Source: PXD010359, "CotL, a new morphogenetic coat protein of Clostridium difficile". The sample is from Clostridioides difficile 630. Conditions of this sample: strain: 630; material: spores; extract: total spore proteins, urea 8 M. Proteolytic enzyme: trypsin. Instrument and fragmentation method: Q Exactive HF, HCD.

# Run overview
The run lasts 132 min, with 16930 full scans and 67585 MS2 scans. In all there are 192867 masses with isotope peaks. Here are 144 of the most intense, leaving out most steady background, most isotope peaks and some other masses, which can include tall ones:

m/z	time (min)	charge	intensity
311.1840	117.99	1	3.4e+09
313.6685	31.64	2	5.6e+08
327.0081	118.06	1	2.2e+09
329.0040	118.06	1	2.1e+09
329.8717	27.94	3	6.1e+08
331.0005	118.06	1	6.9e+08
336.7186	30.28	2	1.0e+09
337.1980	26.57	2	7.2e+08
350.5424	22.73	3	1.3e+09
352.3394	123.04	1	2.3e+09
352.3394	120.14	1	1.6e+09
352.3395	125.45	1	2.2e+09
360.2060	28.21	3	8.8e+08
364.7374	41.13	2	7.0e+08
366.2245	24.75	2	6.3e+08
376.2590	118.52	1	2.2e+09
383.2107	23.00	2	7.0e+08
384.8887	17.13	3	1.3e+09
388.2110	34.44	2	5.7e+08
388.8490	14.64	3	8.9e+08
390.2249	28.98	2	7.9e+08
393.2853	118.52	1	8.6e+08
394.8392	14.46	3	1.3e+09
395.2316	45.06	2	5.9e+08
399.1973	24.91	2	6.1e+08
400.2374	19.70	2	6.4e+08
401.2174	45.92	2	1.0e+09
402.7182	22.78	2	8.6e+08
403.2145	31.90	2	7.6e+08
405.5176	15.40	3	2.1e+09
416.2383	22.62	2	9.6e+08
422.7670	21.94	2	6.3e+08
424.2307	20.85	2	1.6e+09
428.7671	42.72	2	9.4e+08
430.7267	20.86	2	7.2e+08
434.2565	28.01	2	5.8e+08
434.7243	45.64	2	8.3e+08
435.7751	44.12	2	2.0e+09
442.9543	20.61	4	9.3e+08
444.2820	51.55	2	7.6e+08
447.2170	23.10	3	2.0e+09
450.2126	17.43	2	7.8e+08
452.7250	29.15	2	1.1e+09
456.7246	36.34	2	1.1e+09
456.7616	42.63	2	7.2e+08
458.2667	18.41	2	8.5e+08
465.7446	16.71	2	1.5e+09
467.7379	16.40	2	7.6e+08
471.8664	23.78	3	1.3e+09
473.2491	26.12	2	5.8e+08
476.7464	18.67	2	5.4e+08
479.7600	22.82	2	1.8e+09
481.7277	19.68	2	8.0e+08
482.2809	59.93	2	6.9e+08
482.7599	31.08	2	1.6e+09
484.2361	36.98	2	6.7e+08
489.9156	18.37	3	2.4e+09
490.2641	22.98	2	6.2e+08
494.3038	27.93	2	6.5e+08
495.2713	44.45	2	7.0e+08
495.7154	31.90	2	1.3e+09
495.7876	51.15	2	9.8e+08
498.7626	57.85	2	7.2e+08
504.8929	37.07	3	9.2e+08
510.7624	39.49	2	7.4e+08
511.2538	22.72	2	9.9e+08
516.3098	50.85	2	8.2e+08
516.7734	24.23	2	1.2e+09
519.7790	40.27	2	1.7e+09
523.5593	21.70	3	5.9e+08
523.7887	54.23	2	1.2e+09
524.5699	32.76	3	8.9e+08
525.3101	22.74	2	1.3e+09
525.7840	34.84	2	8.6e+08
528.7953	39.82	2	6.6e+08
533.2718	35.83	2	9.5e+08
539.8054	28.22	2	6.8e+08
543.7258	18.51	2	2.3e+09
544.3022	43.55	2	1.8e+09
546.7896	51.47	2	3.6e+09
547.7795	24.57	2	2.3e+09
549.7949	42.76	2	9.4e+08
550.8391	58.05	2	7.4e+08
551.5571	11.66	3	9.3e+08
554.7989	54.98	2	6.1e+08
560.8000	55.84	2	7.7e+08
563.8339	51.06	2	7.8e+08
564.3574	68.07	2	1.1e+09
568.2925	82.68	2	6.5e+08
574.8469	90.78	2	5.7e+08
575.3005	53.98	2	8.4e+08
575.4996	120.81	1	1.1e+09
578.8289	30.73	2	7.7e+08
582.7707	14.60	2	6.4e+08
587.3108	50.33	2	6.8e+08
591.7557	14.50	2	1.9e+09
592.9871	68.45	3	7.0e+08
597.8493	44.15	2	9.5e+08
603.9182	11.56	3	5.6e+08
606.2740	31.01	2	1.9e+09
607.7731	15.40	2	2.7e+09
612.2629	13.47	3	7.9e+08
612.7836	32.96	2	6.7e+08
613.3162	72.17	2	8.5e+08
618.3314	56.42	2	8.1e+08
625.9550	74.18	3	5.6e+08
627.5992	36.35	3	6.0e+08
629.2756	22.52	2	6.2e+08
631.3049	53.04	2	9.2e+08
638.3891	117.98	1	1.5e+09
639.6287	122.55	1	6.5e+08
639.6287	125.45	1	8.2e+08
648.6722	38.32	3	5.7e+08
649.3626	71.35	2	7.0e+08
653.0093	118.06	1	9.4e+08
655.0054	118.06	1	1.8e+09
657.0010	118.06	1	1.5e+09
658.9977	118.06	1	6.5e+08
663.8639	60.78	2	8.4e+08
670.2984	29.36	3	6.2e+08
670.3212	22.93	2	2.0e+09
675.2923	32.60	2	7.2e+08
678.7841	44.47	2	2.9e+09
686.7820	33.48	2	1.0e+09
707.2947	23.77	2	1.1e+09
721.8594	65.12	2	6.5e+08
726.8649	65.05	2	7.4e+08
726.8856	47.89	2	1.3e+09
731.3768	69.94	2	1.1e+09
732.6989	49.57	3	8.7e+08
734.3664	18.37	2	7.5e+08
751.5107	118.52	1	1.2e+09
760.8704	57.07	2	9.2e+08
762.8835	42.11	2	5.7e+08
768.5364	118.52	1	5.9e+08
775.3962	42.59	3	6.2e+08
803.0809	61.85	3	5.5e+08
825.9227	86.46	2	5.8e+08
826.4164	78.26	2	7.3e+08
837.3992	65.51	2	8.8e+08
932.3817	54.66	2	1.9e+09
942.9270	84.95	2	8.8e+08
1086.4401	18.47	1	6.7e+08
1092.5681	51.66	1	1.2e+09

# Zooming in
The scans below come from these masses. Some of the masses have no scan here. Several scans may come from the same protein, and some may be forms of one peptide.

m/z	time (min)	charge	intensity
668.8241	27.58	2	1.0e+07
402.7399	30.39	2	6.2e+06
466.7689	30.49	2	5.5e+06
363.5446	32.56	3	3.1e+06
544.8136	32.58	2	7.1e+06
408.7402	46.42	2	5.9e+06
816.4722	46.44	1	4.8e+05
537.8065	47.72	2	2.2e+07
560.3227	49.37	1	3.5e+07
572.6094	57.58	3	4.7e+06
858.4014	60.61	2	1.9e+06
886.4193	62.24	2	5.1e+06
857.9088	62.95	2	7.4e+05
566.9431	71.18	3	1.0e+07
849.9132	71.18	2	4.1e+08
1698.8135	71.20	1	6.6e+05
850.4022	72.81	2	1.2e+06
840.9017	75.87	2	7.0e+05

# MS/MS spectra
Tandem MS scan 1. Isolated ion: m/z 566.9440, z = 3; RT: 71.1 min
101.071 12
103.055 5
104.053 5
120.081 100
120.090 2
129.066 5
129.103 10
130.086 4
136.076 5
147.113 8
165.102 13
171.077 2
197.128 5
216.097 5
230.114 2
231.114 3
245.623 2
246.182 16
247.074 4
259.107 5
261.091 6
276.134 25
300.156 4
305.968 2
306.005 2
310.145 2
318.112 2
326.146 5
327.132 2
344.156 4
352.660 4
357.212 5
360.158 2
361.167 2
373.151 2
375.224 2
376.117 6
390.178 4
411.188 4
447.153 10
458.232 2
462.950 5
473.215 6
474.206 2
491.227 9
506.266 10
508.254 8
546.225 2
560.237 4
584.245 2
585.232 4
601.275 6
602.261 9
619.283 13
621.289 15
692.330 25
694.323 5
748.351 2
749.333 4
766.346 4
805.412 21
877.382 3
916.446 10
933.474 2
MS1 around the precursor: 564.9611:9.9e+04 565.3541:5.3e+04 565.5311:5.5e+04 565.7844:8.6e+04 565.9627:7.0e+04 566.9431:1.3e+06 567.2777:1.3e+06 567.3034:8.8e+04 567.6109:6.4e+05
Fragment assignments:
ion	m/z
y1 +K	147.113
y2 +V	246.182
y3 +E	375.224
y4 +M	506.266
y5 +D	621.289
y6 +A	692.330
y7 +L	805.412
y8 +Q	933.474
b2 +FQ	276.134
b3 +N	390.178
b4 +T	491.227
b5 +Q	619.283
b6 +F	766.346
y1-H2O	129.103
y1-NH3	130.086
y3-H2O	357.212
y8-NH3	916.446
y8-H2O++	458.232
b2-NH3	259.107
b3-NH3	373.151
b4-H2O	473.215
b5-H2O	601.275
b5-NH3	602.261
b6-H2O	748.351
b6-NH3	749.333
b7-NH3	877.382
NT internal	216.097
TQ internal	230.114
DM internal	247.074
ME internal	261.091
LAD internal	300.156
ADM internal	318.112
QNT-H2O internal	326.146
QNT internal	344.156
MEV internal	360.158
DME internal	376.117
ADME internal	447.153
imm Q	101.071
imm M	104.053
imm F	120.081
Putative peptide: FQNTQFQLADMEVK
Probability correct: 99%
Protein: Butyryl-CoA dehydrogenase (bcd2, Q18AQ1)

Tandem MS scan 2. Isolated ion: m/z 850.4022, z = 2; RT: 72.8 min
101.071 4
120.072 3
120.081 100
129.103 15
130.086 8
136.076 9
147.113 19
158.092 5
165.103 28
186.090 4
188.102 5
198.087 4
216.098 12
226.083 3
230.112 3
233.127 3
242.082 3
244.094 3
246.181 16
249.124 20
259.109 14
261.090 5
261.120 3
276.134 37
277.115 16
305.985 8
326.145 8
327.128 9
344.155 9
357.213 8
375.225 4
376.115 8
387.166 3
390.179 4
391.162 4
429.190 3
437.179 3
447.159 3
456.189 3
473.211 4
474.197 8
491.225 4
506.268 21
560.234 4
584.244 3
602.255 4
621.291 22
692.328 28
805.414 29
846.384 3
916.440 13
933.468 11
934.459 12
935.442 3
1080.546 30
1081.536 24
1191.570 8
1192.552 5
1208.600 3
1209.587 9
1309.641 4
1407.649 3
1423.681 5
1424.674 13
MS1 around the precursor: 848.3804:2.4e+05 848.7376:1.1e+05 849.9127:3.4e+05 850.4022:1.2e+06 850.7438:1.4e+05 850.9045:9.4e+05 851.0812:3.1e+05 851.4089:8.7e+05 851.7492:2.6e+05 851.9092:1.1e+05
Fragment assignments:
ion	m/z
y1 +K	147.113
y2 +V	246.181
y3 +E	375.225
y4 +M	506.268
y5 +D	621.291
y6 +A	692.328
y7 +L	805.414
y8 +Q	933.468
y9 +F	1080.546
y10 +Q(deam)	1209.587
y12 +NT	1424.674
b2 +FQ	276.134
b3 +N	390.179
b4 +T	491.225
y1-H2O	129.103
y1-NH3	130.086
y3-H2O	357.213
y8-NH3	916.440
y10-H2O	1191.570
y10-NH3	1192.552
y12-NH3	1407.649
b2-NH3	259.109
b4-H2O	473.211
b4-NH3	474.197
b5-H2O	602.255
NT-CO internal	188.102
NT-H2O internal	198.087
NT internal	216.098
ME internal	261.090
QNT-H2O internal	326.145
QNT internal	344.155
DME internal	376.115
imm Q	101.071
imm F	120.081
Putative peptide: FQNTQ(deam)FQLADMEVK
Probability correct: 40%
Competing matches: FQNTQFQ(deam)LADMEVK (confidence 25%); FQN(deam)TQFQLADMEVK (confidence 25%)
Same sequence; the site is what is uncertain.
Protein: Butyryl-CoA dehydrogenase (bcd2, Q18AQ1)

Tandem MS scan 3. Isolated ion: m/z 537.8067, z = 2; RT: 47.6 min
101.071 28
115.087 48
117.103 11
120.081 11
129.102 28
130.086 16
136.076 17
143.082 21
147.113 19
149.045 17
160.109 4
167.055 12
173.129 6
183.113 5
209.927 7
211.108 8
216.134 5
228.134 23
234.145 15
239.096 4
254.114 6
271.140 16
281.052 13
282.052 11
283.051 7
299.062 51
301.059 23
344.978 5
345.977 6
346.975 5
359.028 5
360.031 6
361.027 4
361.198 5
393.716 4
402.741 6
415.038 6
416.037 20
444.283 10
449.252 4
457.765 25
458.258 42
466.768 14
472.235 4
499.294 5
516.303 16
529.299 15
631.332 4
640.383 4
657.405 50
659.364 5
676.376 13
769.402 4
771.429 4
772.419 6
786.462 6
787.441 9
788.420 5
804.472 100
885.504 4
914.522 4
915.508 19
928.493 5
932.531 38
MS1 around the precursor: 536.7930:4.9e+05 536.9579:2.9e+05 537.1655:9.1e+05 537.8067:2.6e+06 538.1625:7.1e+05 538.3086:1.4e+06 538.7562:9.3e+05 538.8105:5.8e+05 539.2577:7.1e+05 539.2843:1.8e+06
Fragment assignments:
ion	m/z
y1 +K	147.113
y2 +S	234.145
y4 +PL	444.283
y6 +GR	657.405
y7 +F	804.472
y7++	402.741
y8 +Q	932.531
y8++	466.768
b1 +(carb)-V	143.082
b2 +Q	271.140
b5 +FGR	631.332
b8 +PLS	928.493
y1-H2O	129.102
y1-NH3	130.086
y2-H2O	216.134
y6-NH3	640.383
y7-H2O	786.462
y7-NH3	787.441
y8-H2O	914.522
y8-NH3	915.508
y8-H2O++	457.765
y8-NH3++	458.258
b2-NH3	254.114
a1	115.087
precursor-NH3++	529.299
FGR internal	361.198
imm Q	101.071
imm F	120.081
Putative peptide: (carb)-VQFGRPLSK
Probability correct: 85%
Protein: Butyryl-CoA dehydrogenase (bcd2, Q18AQ1)

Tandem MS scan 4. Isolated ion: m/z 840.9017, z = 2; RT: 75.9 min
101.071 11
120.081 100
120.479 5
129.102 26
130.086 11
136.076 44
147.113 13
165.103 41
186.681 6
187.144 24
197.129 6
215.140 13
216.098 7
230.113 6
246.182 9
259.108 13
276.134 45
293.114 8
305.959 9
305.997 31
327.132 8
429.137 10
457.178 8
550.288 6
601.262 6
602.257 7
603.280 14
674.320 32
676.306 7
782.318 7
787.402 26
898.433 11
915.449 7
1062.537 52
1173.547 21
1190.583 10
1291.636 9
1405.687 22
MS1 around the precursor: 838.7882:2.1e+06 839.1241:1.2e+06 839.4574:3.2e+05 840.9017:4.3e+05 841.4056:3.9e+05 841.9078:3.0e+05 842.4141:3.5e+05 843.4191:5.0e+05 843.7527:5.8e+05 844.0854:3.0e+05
Compared with scan 1, the neutral mass is about 18.02 Da lighter. Recurring here: that scan's b2, y1 and y2. Moved by the same mass: that scan's y5 to 603.280, y6 to 674.320, y7 to 787.402.
Fragment assignments:
ion	m/z
y1 +K	147.113
y2 +V	246.182
y5 +D(-h2o)ME	603.280
y6 +A	674.320
y7 +L	787.402
y9 +FQ	1062.537
y10 +Q	1190.583
y11 +T	1291.636
y12 +N	1405.687
b2 +FQ	276.134
y1-H2O	129.102
y1-NH3	130.086
y8-NH3	898.433
b2-NH3	259.108
b5-NH3	602.257
NT internal	216.098
TQ internal	230.113
D(-h2o)MEV internal	457.178
imm Q	101.071
imm F	120.081
Putative peptide: FQNTQFQLAD(-h2o)MEVK
Probability correct: 70%
Competing matches: FQNTQFQLADME(-h2o)VK (confidence 15%)
Same sequence; the site is what is uncertain.
Protein: Butyryl-CoA dehydrogenase (bcd2, Q18AQ1)

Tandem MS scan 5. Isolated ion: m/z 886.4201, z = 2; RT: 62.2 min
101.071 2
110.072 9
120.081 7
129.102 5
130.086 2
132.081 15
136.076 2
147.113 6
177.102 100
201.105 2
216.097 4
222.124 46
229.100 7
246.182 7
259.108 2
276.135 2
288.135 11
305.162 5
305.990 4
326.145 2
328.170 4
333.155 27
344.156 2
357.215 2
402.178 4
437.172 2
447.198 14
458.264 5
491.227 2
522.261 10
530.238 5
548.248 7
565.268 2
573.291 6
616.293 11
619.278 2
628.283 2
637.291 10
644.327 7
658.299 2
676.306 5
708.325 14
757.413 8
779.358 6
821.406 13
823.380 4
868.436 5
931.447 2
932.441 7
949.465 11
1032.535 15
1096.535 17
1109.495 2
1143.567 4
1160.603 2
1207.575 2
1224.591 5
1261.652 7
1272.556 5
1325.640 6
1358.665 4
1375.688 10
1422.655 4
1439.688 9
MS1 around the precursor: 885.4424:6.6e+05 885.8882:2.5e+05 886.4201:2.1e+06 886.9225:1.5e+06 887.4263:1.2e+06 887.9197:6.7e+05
Fragment assignments:
ion	m/z
y1 +K	147.113
y2 +V	246.182
y4 +M(ox)E	522.261
y5 +D	637.291
y6 +A	708.325
y7 +L	821.406
y8 +Q	949.465
y9 +F	1096.535
y10 +Q	1224.591
y11 +T	1325.640
y12 +N	1439.688
b2 +(cam)-FQ	333.155
b3 +N	447.198
b4 +T	548.248
b5 +Q	676.306
b6 +F	823.380
y1-H2O	129.102
y1-NH3	130.086
y3-H2O	357.215
y4-CH4SO	458.264
y5-CH4SO	573.291
y5-H2O	619.278
y6-CH4SO	644.327
y7-CH4SO	757.413
y8-H2O	931.447
y8-NH3	932.441
y9-CH4SO	1032.535
y10-CH4SO	1160.603
y10-NH3	1207.575
y11-CH4SO	1261.652
y12-CH4SO	1375.688
y12-NH3	1422.655
b4-H2O	530.238
b5-H2O	658.299
a1	177.102
a2	305.162
NT internal	216.097
QF internal	276.135
QNT-H2O internal	326.145
QNT internal	344.156
NTQF internal	491.227
imm Q	101.071
imm F	120.081
Putative peptide: (cam)-FQNTQFQLADM(ox)EVK
Probability correct: 75%
Protein: Butyryl-CoA dehydrogenase (bcd2, Q18AQ1), if the peptide is right

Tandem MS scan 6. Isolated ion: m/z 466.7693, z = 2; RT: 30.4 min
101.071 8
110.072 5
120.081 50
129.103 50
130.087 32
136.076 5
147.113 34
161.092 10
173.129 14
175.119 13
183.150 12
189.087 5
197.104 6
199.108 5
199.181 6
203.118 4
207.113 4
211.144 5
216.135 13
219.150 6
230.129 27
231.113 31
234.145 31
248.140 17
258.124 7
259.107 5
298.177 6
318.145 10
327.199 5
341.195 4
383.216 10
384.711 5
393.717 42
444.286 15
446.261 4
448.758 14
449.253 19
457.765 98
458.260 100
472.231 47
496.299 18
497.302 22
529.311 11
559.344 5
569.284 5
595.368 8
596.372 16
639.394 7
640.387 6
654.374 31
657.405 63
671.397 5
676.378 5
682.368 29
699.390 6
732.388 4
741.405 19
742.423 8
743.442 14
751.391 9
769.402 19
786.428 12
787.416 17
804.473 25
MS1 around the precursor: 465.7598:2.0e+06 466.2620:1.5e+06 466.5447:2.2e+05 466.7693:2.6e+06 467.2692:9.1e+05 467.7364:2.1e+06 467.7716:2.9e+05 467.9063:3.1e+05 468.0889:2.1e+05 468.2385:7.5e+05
Relative to scan 3, this peptide measures about 142.07 Da lighter. Recurring here: that scan's y1, y2, y4, y6 and y7. Shifted by that mass: that scan's b8 to 786.428 (b7 here).
Fragment assignments:
ion	m/z
y1 +K	147.113
y2 +S	234.145
y4 +PL	444.286
y6 +GR	657.405
y7 +F	804.473
b6	699.390
b7 +S	786.428
b7++	393.717
y1-H2O	129.103
y1-NH3	130.087
y2-H2O	216.135
y6-H2O	639.394
b2-H2O	258.124
b2-NH3	259.107
b4-NH3	472.231
b5-NH3	569.284
b6-NH3	682.368
b6-H2O++	341.195
b7-NH3	769.402
b7-H2O++	384.711
a1	101.071
a2	248.140
a6	671.397
precursor-H2O++	457.765
precursor-NH3++	458.260
PL-CO internal	183.150
PL internal	211.144
PLS internal	298.177
imm F	120.081
Putative peptide: QFGRPLSK
Probability correct: 98%
Protein: Butyryl-CoA dehydrogenase (bcd2, Q18AQ1)

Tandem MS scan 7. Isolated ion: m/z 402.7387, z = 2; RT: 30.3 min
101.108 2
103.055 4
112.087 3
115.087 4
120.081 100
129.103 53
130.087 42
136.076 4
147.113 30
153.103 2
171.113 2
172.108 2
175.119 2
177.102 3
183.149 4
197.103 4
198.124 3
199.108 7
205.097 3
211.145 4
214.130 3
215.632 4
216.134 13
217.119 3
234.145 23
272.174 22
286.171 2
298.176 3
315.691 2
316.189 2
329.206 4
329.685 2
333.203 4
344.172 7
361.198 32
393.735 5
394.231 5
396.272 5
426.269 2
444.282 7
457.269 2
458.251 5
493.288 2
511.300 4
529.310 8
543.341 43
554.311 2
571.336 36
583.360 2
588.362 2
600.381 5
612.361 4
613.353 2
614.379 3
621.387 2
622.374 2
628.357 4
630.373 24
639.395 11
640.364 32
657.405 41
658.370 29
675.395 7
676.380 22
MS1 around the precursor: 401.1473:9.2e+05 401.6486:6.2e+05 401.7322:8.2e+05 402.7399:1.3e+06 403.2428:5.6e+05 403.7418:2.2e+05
Relative to scan 6, this peptide measures about 128.06 Da lighter. Recurring here: scan 6's y1, y2, y4 and y6. Shifted by that mass, divided by the ion's charge: scan 6's b6 to 571.336 (b5 here), b7 to 658.370 (b6 here), b7++ to 329.685 (b6++ here).
Fragment assignments:
ion	m/z
y1 +K	147.113
y2 +S	234.145
y4 +PL	444.282
y5 +R	600.381
y6 +G	657.405
y6++	329.206
b2 +FG	205.097
b3 +R	361.198
b4 +P	458.251
b5 +L	571.336
b5++	286.171
b6 +S	658.370
b6++	329.685
y1-H2O	129.103
y1-NH3	130.087
y2-H2O	216.134
y2-NH3	217.119
y4-H2O	426.269
y4-NH3++	214.130
y5-NH3	583.360
y6-H2O	639.395
b3-NH3	344.172
b5-NH3	554.311
b6-H2O	640.364
a2	177.102
a3	333.203
a5	543.341
a6	630.373
precursor-H2O++	393.735
precursor-NH3++	394.231
PL-CO internal	183.149
PL internal	211.145
PLS internal	298.176
imm K	101.108
imm R-NH3	112.087
imm F	120.081
Putative peptide: FGRPLSK
Probability correct: 99%
Protein: Butyryl-CoA dehydrogenase (bcd2, Q18AQ1)

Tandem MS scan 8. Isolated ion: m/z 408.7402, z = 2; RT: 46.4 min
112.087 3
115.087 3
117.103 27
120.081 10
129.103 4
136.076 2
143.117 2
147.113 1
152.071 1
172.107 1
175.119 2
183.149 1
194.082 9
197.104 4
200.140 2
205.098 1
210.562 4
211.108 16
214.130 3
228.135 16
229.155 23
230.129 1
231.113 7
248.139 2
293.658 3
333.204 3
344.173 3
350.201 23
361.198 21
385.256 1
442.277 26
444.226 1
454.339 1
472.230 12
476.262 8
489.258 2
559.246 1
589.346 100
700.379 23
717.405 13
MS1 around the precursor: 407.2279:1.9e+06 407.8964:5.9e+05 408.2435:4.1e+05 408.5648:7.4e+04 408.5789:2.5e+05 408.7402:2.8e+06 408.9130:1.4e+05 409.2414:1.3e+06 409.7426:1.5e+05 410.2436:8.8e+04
Fragment assignments:
ion	m/z
y2 +PL	229.155
y3 +R	385.256
y4 +G	442.277
y5 +F	589.346
y6 +Q	717.405
b2 +VQ	228.135
y6-NH3	700.379
b2-NH3	211.108
a2	200.140
FG internal	205.098
GR internal	214.130
FGR internal	361.198
QFGR internal	489.258
imm R-NH3	112.087
imm F	120.081
Putative peptide: VQFGRPL
Probability correct: 99%
Protein: Butyryl-CoA dehydrogenase (bcd2, Q18AQ1)

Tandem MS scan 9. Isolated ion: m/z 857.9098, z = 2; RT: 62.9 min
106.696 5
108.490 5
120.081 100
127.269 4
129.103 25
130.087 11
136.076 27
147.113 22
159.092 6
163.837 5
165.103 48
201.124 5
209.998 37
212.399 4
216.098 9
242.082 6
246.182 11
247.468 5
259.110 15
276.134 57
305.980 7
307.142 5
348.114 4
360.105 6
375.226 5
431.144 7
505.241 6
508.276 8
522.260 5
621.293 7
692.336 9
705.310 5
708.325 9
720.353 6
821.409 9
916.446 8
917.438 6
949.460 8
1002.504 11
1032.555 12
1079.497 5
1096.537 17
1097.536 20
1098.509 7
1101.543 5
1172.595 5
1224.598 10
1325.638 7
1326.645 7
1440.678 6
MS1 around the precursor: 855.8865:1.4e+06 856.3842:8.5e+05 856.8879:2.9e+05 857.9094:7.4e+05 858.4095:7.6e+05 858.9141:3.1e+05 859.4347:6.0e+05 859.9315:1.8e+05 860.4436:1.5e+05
Relative to scan 1, this peptide measures about 15.99 Da heavier. Recurring here: that scan's b2, y1, y2 and y3. Shifted by that mass: that scan's y4 to 522.260, y6 to 708.325, y7 to 821.409, y8 to 949.460.
Fragment assignments:
ion	m/z
y1 +K	147.113
y2 +V	246.182
y3 +E	375.226
y4 +M(ox)	522.260
y6 +AD	708.325
y7 +L	821.409
y8 +Q	949.460
y9 +F	1096.537
y10 +Q	1224.598
y11 +T	1325.638
y12++ +N	720.353
b2 +FQ	276.134
y1-H2O	129.103
y1-NH3	130.087
y4-NH3	505.241
y9-NH3	1079.497
b2-NH3	259.110
NT internal	216.098
imm F	120.081
y9 isotope	1097.536
y11 isotope	1326.645
Putative peptide: FQNTQFQLADM(ox)EVK
Probability correct: 99%
Protein: Butyryl-CoA dehydrogenase (bcd2, Q18AQ1)

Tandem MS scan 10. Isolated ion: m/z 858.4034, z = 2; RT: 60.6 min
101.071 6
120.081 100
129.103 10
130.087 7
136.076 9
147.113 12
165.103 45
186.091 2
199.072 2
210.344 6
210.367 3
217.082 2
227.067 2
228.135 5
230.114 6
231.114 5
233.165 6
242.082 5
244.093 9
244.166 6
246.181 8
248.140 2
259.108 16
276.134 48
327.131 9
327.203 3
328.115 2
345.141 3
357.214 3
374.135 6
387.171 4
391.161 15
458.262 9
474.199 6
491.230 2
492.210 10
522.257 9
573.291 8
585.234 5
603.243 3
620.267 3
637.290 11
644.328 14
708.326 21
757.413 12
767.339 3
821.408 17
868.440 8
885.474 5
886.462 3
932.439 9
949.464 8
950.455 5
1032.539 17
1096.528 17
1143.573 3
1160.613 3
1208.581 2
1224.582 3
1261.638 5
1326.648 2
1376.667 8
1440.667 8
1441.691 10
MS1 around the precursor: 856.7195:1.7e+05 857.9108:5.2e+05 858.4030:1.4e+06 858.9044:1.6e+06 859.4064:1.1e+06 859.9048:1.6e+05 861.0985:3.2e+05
Relative to scan 9, this peptide measures about 0.99 Da heavier. Recurring here: scan 9's y1, y2, y4, y6, y7, y8, y9 and y10.
Fragment assignments:
ion	m/z
y1 +K	147.113
y2 +V	246.181
y4 +M(ox)E	522.257
y5 +D	637.290
y6 +A	708.326
y7 +L	821.408
y8 +Q	949.464
y9 +F	1096.528
y10 +Q	1224.582
y12 +N(deam)T	1440.667
b2 +FQ	276.134
b3 +N(deam)	391.161
b4 +T	492.210
b5 +Q	620.267
b6 +F	767.339
y1-H2O	129.103
y1-NH3	130.087
y3-H2O	357.214
y4-CH4SO	458.262
y5-CH4SO	573.291
y6-CH4SO	644.328
y7-CH4SO	757.413
y8-CH4SO	885.474
y8-NH3	932.439
y9-CH4SO	1032.539
y11-CH4SO	1261.638
y12-CH4SO	1376.667
b2-NH3	259.108
b3-NH3	374.135
b4-H2O	474.199
b5-NH3	603.243
a2	248.140
N(deam)T-H2O internal	199.072
N(deam)T internal	217.082
TQ internal	230.114
QN(deam) internal	244.093
QN(deam)T-H2O internal	327.131
QN(deam)T internal	345.141
imm Q	101.071
imm F	120.081
Putative peptide: FQN(deam)TQFQLADM(ox)EVK
Probability correct: 99%
Protein: Butyryl-CoA dehydrogenase (bcd2, Q18AQ1)

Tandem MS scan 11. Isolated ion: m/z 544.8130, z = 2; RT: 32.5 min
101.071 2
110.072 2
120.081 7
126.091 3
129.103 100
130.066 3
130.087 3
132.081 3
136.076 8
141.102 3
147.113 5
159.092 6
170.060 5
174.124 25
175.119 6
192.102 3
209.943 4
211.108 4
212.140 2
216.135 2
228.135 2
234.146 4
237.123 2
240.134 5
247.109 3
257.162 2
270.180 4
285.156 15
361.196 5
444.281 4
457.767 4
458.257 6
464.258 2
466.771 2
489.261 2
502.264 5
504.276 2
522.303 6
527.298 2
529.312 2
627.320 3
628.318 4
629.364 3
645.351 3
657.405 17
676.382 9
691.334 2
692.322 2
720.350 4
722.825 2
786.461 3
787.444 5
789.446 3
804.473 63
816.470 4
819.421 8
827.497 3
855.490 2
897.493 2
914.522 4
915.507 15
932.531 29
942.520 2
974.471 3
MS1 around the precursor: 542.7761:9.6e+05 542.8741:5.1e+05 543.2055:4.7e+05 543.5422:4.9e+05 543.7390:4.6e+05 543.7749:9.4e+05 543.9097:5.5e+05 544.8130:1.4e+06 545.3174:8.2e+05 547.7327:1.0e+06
Against scan 3, the neutral mass is about 14.01 Da heavier. Shared peaks include scan 3's y1, y2, y4, y6, y7, y8 and y8++. Shifted by that mass: that scan's b2 to 285.156, b5 to 645.351, b8 to 942.520.
Fragment assignments:
ion	m/z
y1 +K	147.113
y2 +S	234.146
y4 +PL	444.281
y6 +GR	657.405
y7 +F	804.473
y8 +Q	932.531
y8++	466.771
b2 +(cam)-VQ	285.156
b5 +FGR	645.351
b7 +PL	855.490
b8 +S	942.520
y1-NH3	130.087
y2-H2O	216.135
y7-H2O	786.461
y7-NH3	787.444
y8-H2O	914.522
y8-NH3	915.507
y8-H2O++	457.767
y8-NH3++	458.257
b5-NH3	628.318
a1	129.103
a2	257.162
a7	827.497
FGR internal	361.196
QFGR internal	489.261
imm Q	101.071
imm F	120.081
Putative peptide: (cam)-VQFGRPLSK
Probability correct: 85%
Protein: Butyryl-CoA dehydrogenase (bcd2, Q18AQ1)

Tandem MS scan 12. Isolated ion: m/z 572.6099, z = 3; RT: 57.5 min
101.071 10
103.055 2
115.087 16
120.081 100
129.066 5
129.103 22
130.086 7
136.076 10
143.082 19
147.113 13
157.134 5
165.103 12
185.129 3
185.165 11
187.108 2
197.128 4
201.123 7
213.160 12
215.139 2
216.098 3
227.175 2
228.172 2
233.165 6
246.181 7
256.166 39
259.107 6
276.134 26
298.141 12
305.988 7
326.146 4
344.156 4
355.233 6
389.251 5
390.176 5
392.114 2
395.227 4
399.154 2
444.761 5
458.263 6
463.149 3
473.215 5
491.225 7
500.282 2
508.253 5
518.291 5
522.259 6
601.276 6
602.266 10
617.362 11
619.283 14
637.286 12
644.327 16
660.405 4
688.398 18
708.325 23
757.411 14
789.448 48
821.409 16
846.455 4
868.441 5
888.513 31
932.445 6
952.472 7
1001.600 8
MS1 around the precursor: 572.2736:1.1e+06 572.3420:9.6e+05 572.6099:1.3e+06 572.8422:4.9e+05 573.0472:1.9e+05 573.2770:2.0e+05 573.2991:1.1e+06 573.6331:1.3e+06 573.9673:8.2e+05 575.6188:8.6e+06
Fragment assignments:
ion	m/z
y1 +K	147.113
y2 +V	246.181
y4 +M(ox)E	522.259
y5 +D	637.286
y6 +A	708.325
y7 +L	821.409
b2 +FQ	276.134
b3 +N	390.176
b4 +T	491.225
b5 +Q	619.283
y1-H2O	129.103
y1-NH3	130.086
y2-H2O	228.172
y4-CH4SO	458.263
y6-CH4SO	644.327
y7-CH4SO	757.411
y8-NH3	932.445
b2-NH3	259.107
b4-H2O	473.215
b5-H2O	601.276
QNT-H2O internal	326.146
QNT internal	344.156
DM(ox)E internal	392.114
ADM(ox)E internal	463.149
imm Q	101.071
imm F	120.081
Putative peptide: FQNTQFQLADM(ox)EVK isolated at M+1
Probability correct: 99%
Protein: Butyryl-CoA dehydrogenase (bcd2, Q18AQ1)

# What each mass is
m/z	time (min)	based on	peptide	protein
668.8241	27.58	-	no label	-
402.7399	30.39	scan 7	FGRPLSK	bcd2
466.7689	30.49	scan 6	QFGRPLSK	bcd2
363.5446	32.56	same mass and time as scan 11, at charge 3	(cam)-VQFGRPLSK	bcd2
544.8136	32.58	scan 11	(cam)-VQFGRPLSK	bcd2
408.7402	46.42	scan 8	VQFGRPL	bcd2
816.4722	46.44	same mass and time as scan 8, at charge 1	VQFGRPL	bcd2
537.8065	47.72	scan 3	(carb)-VQFGRPLSK	bcd2
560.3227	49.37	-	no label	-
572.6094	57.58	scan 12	FQNTQFQLADM(ox)EVK isolated at M+1	bcd2
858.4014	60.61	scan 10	FQN(deam)TQFQLADM(ox)EVK	bcd2
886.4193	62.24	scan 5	(cam)-FQNTQFQLADM(ox)EVK (uncertain)	bcd2, if the peptide is right
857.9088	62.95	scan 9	FQNTQFQLADM(ox)EVK	bcd2
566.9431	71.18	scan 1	FQNTQFQLADMEVK	bcd2
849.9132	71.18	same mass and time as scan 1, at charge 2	FQNTQFQLADMEVK	bcd2
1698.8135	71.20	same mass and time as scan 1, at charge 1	FQNTQFQLADMEVK	bcd2
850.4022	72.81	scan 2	FQNTQ(deam)FQLADMEVK (site uncertain)	bcd2
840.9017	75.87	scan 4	FQNTQFQLAD(-h2o)MEVK (site uncertain)	bcd2

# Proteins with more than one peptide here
- Scans 1, 2, 3, 4, 6, 7, 8, 9, 10, 11 and 12: 5 peptides of Butyryl-CoA dehydrogenase (bcd2, Q18AQ1). These scans cover residues 268-290 of its 378 residues. Scan 5 may belong here too.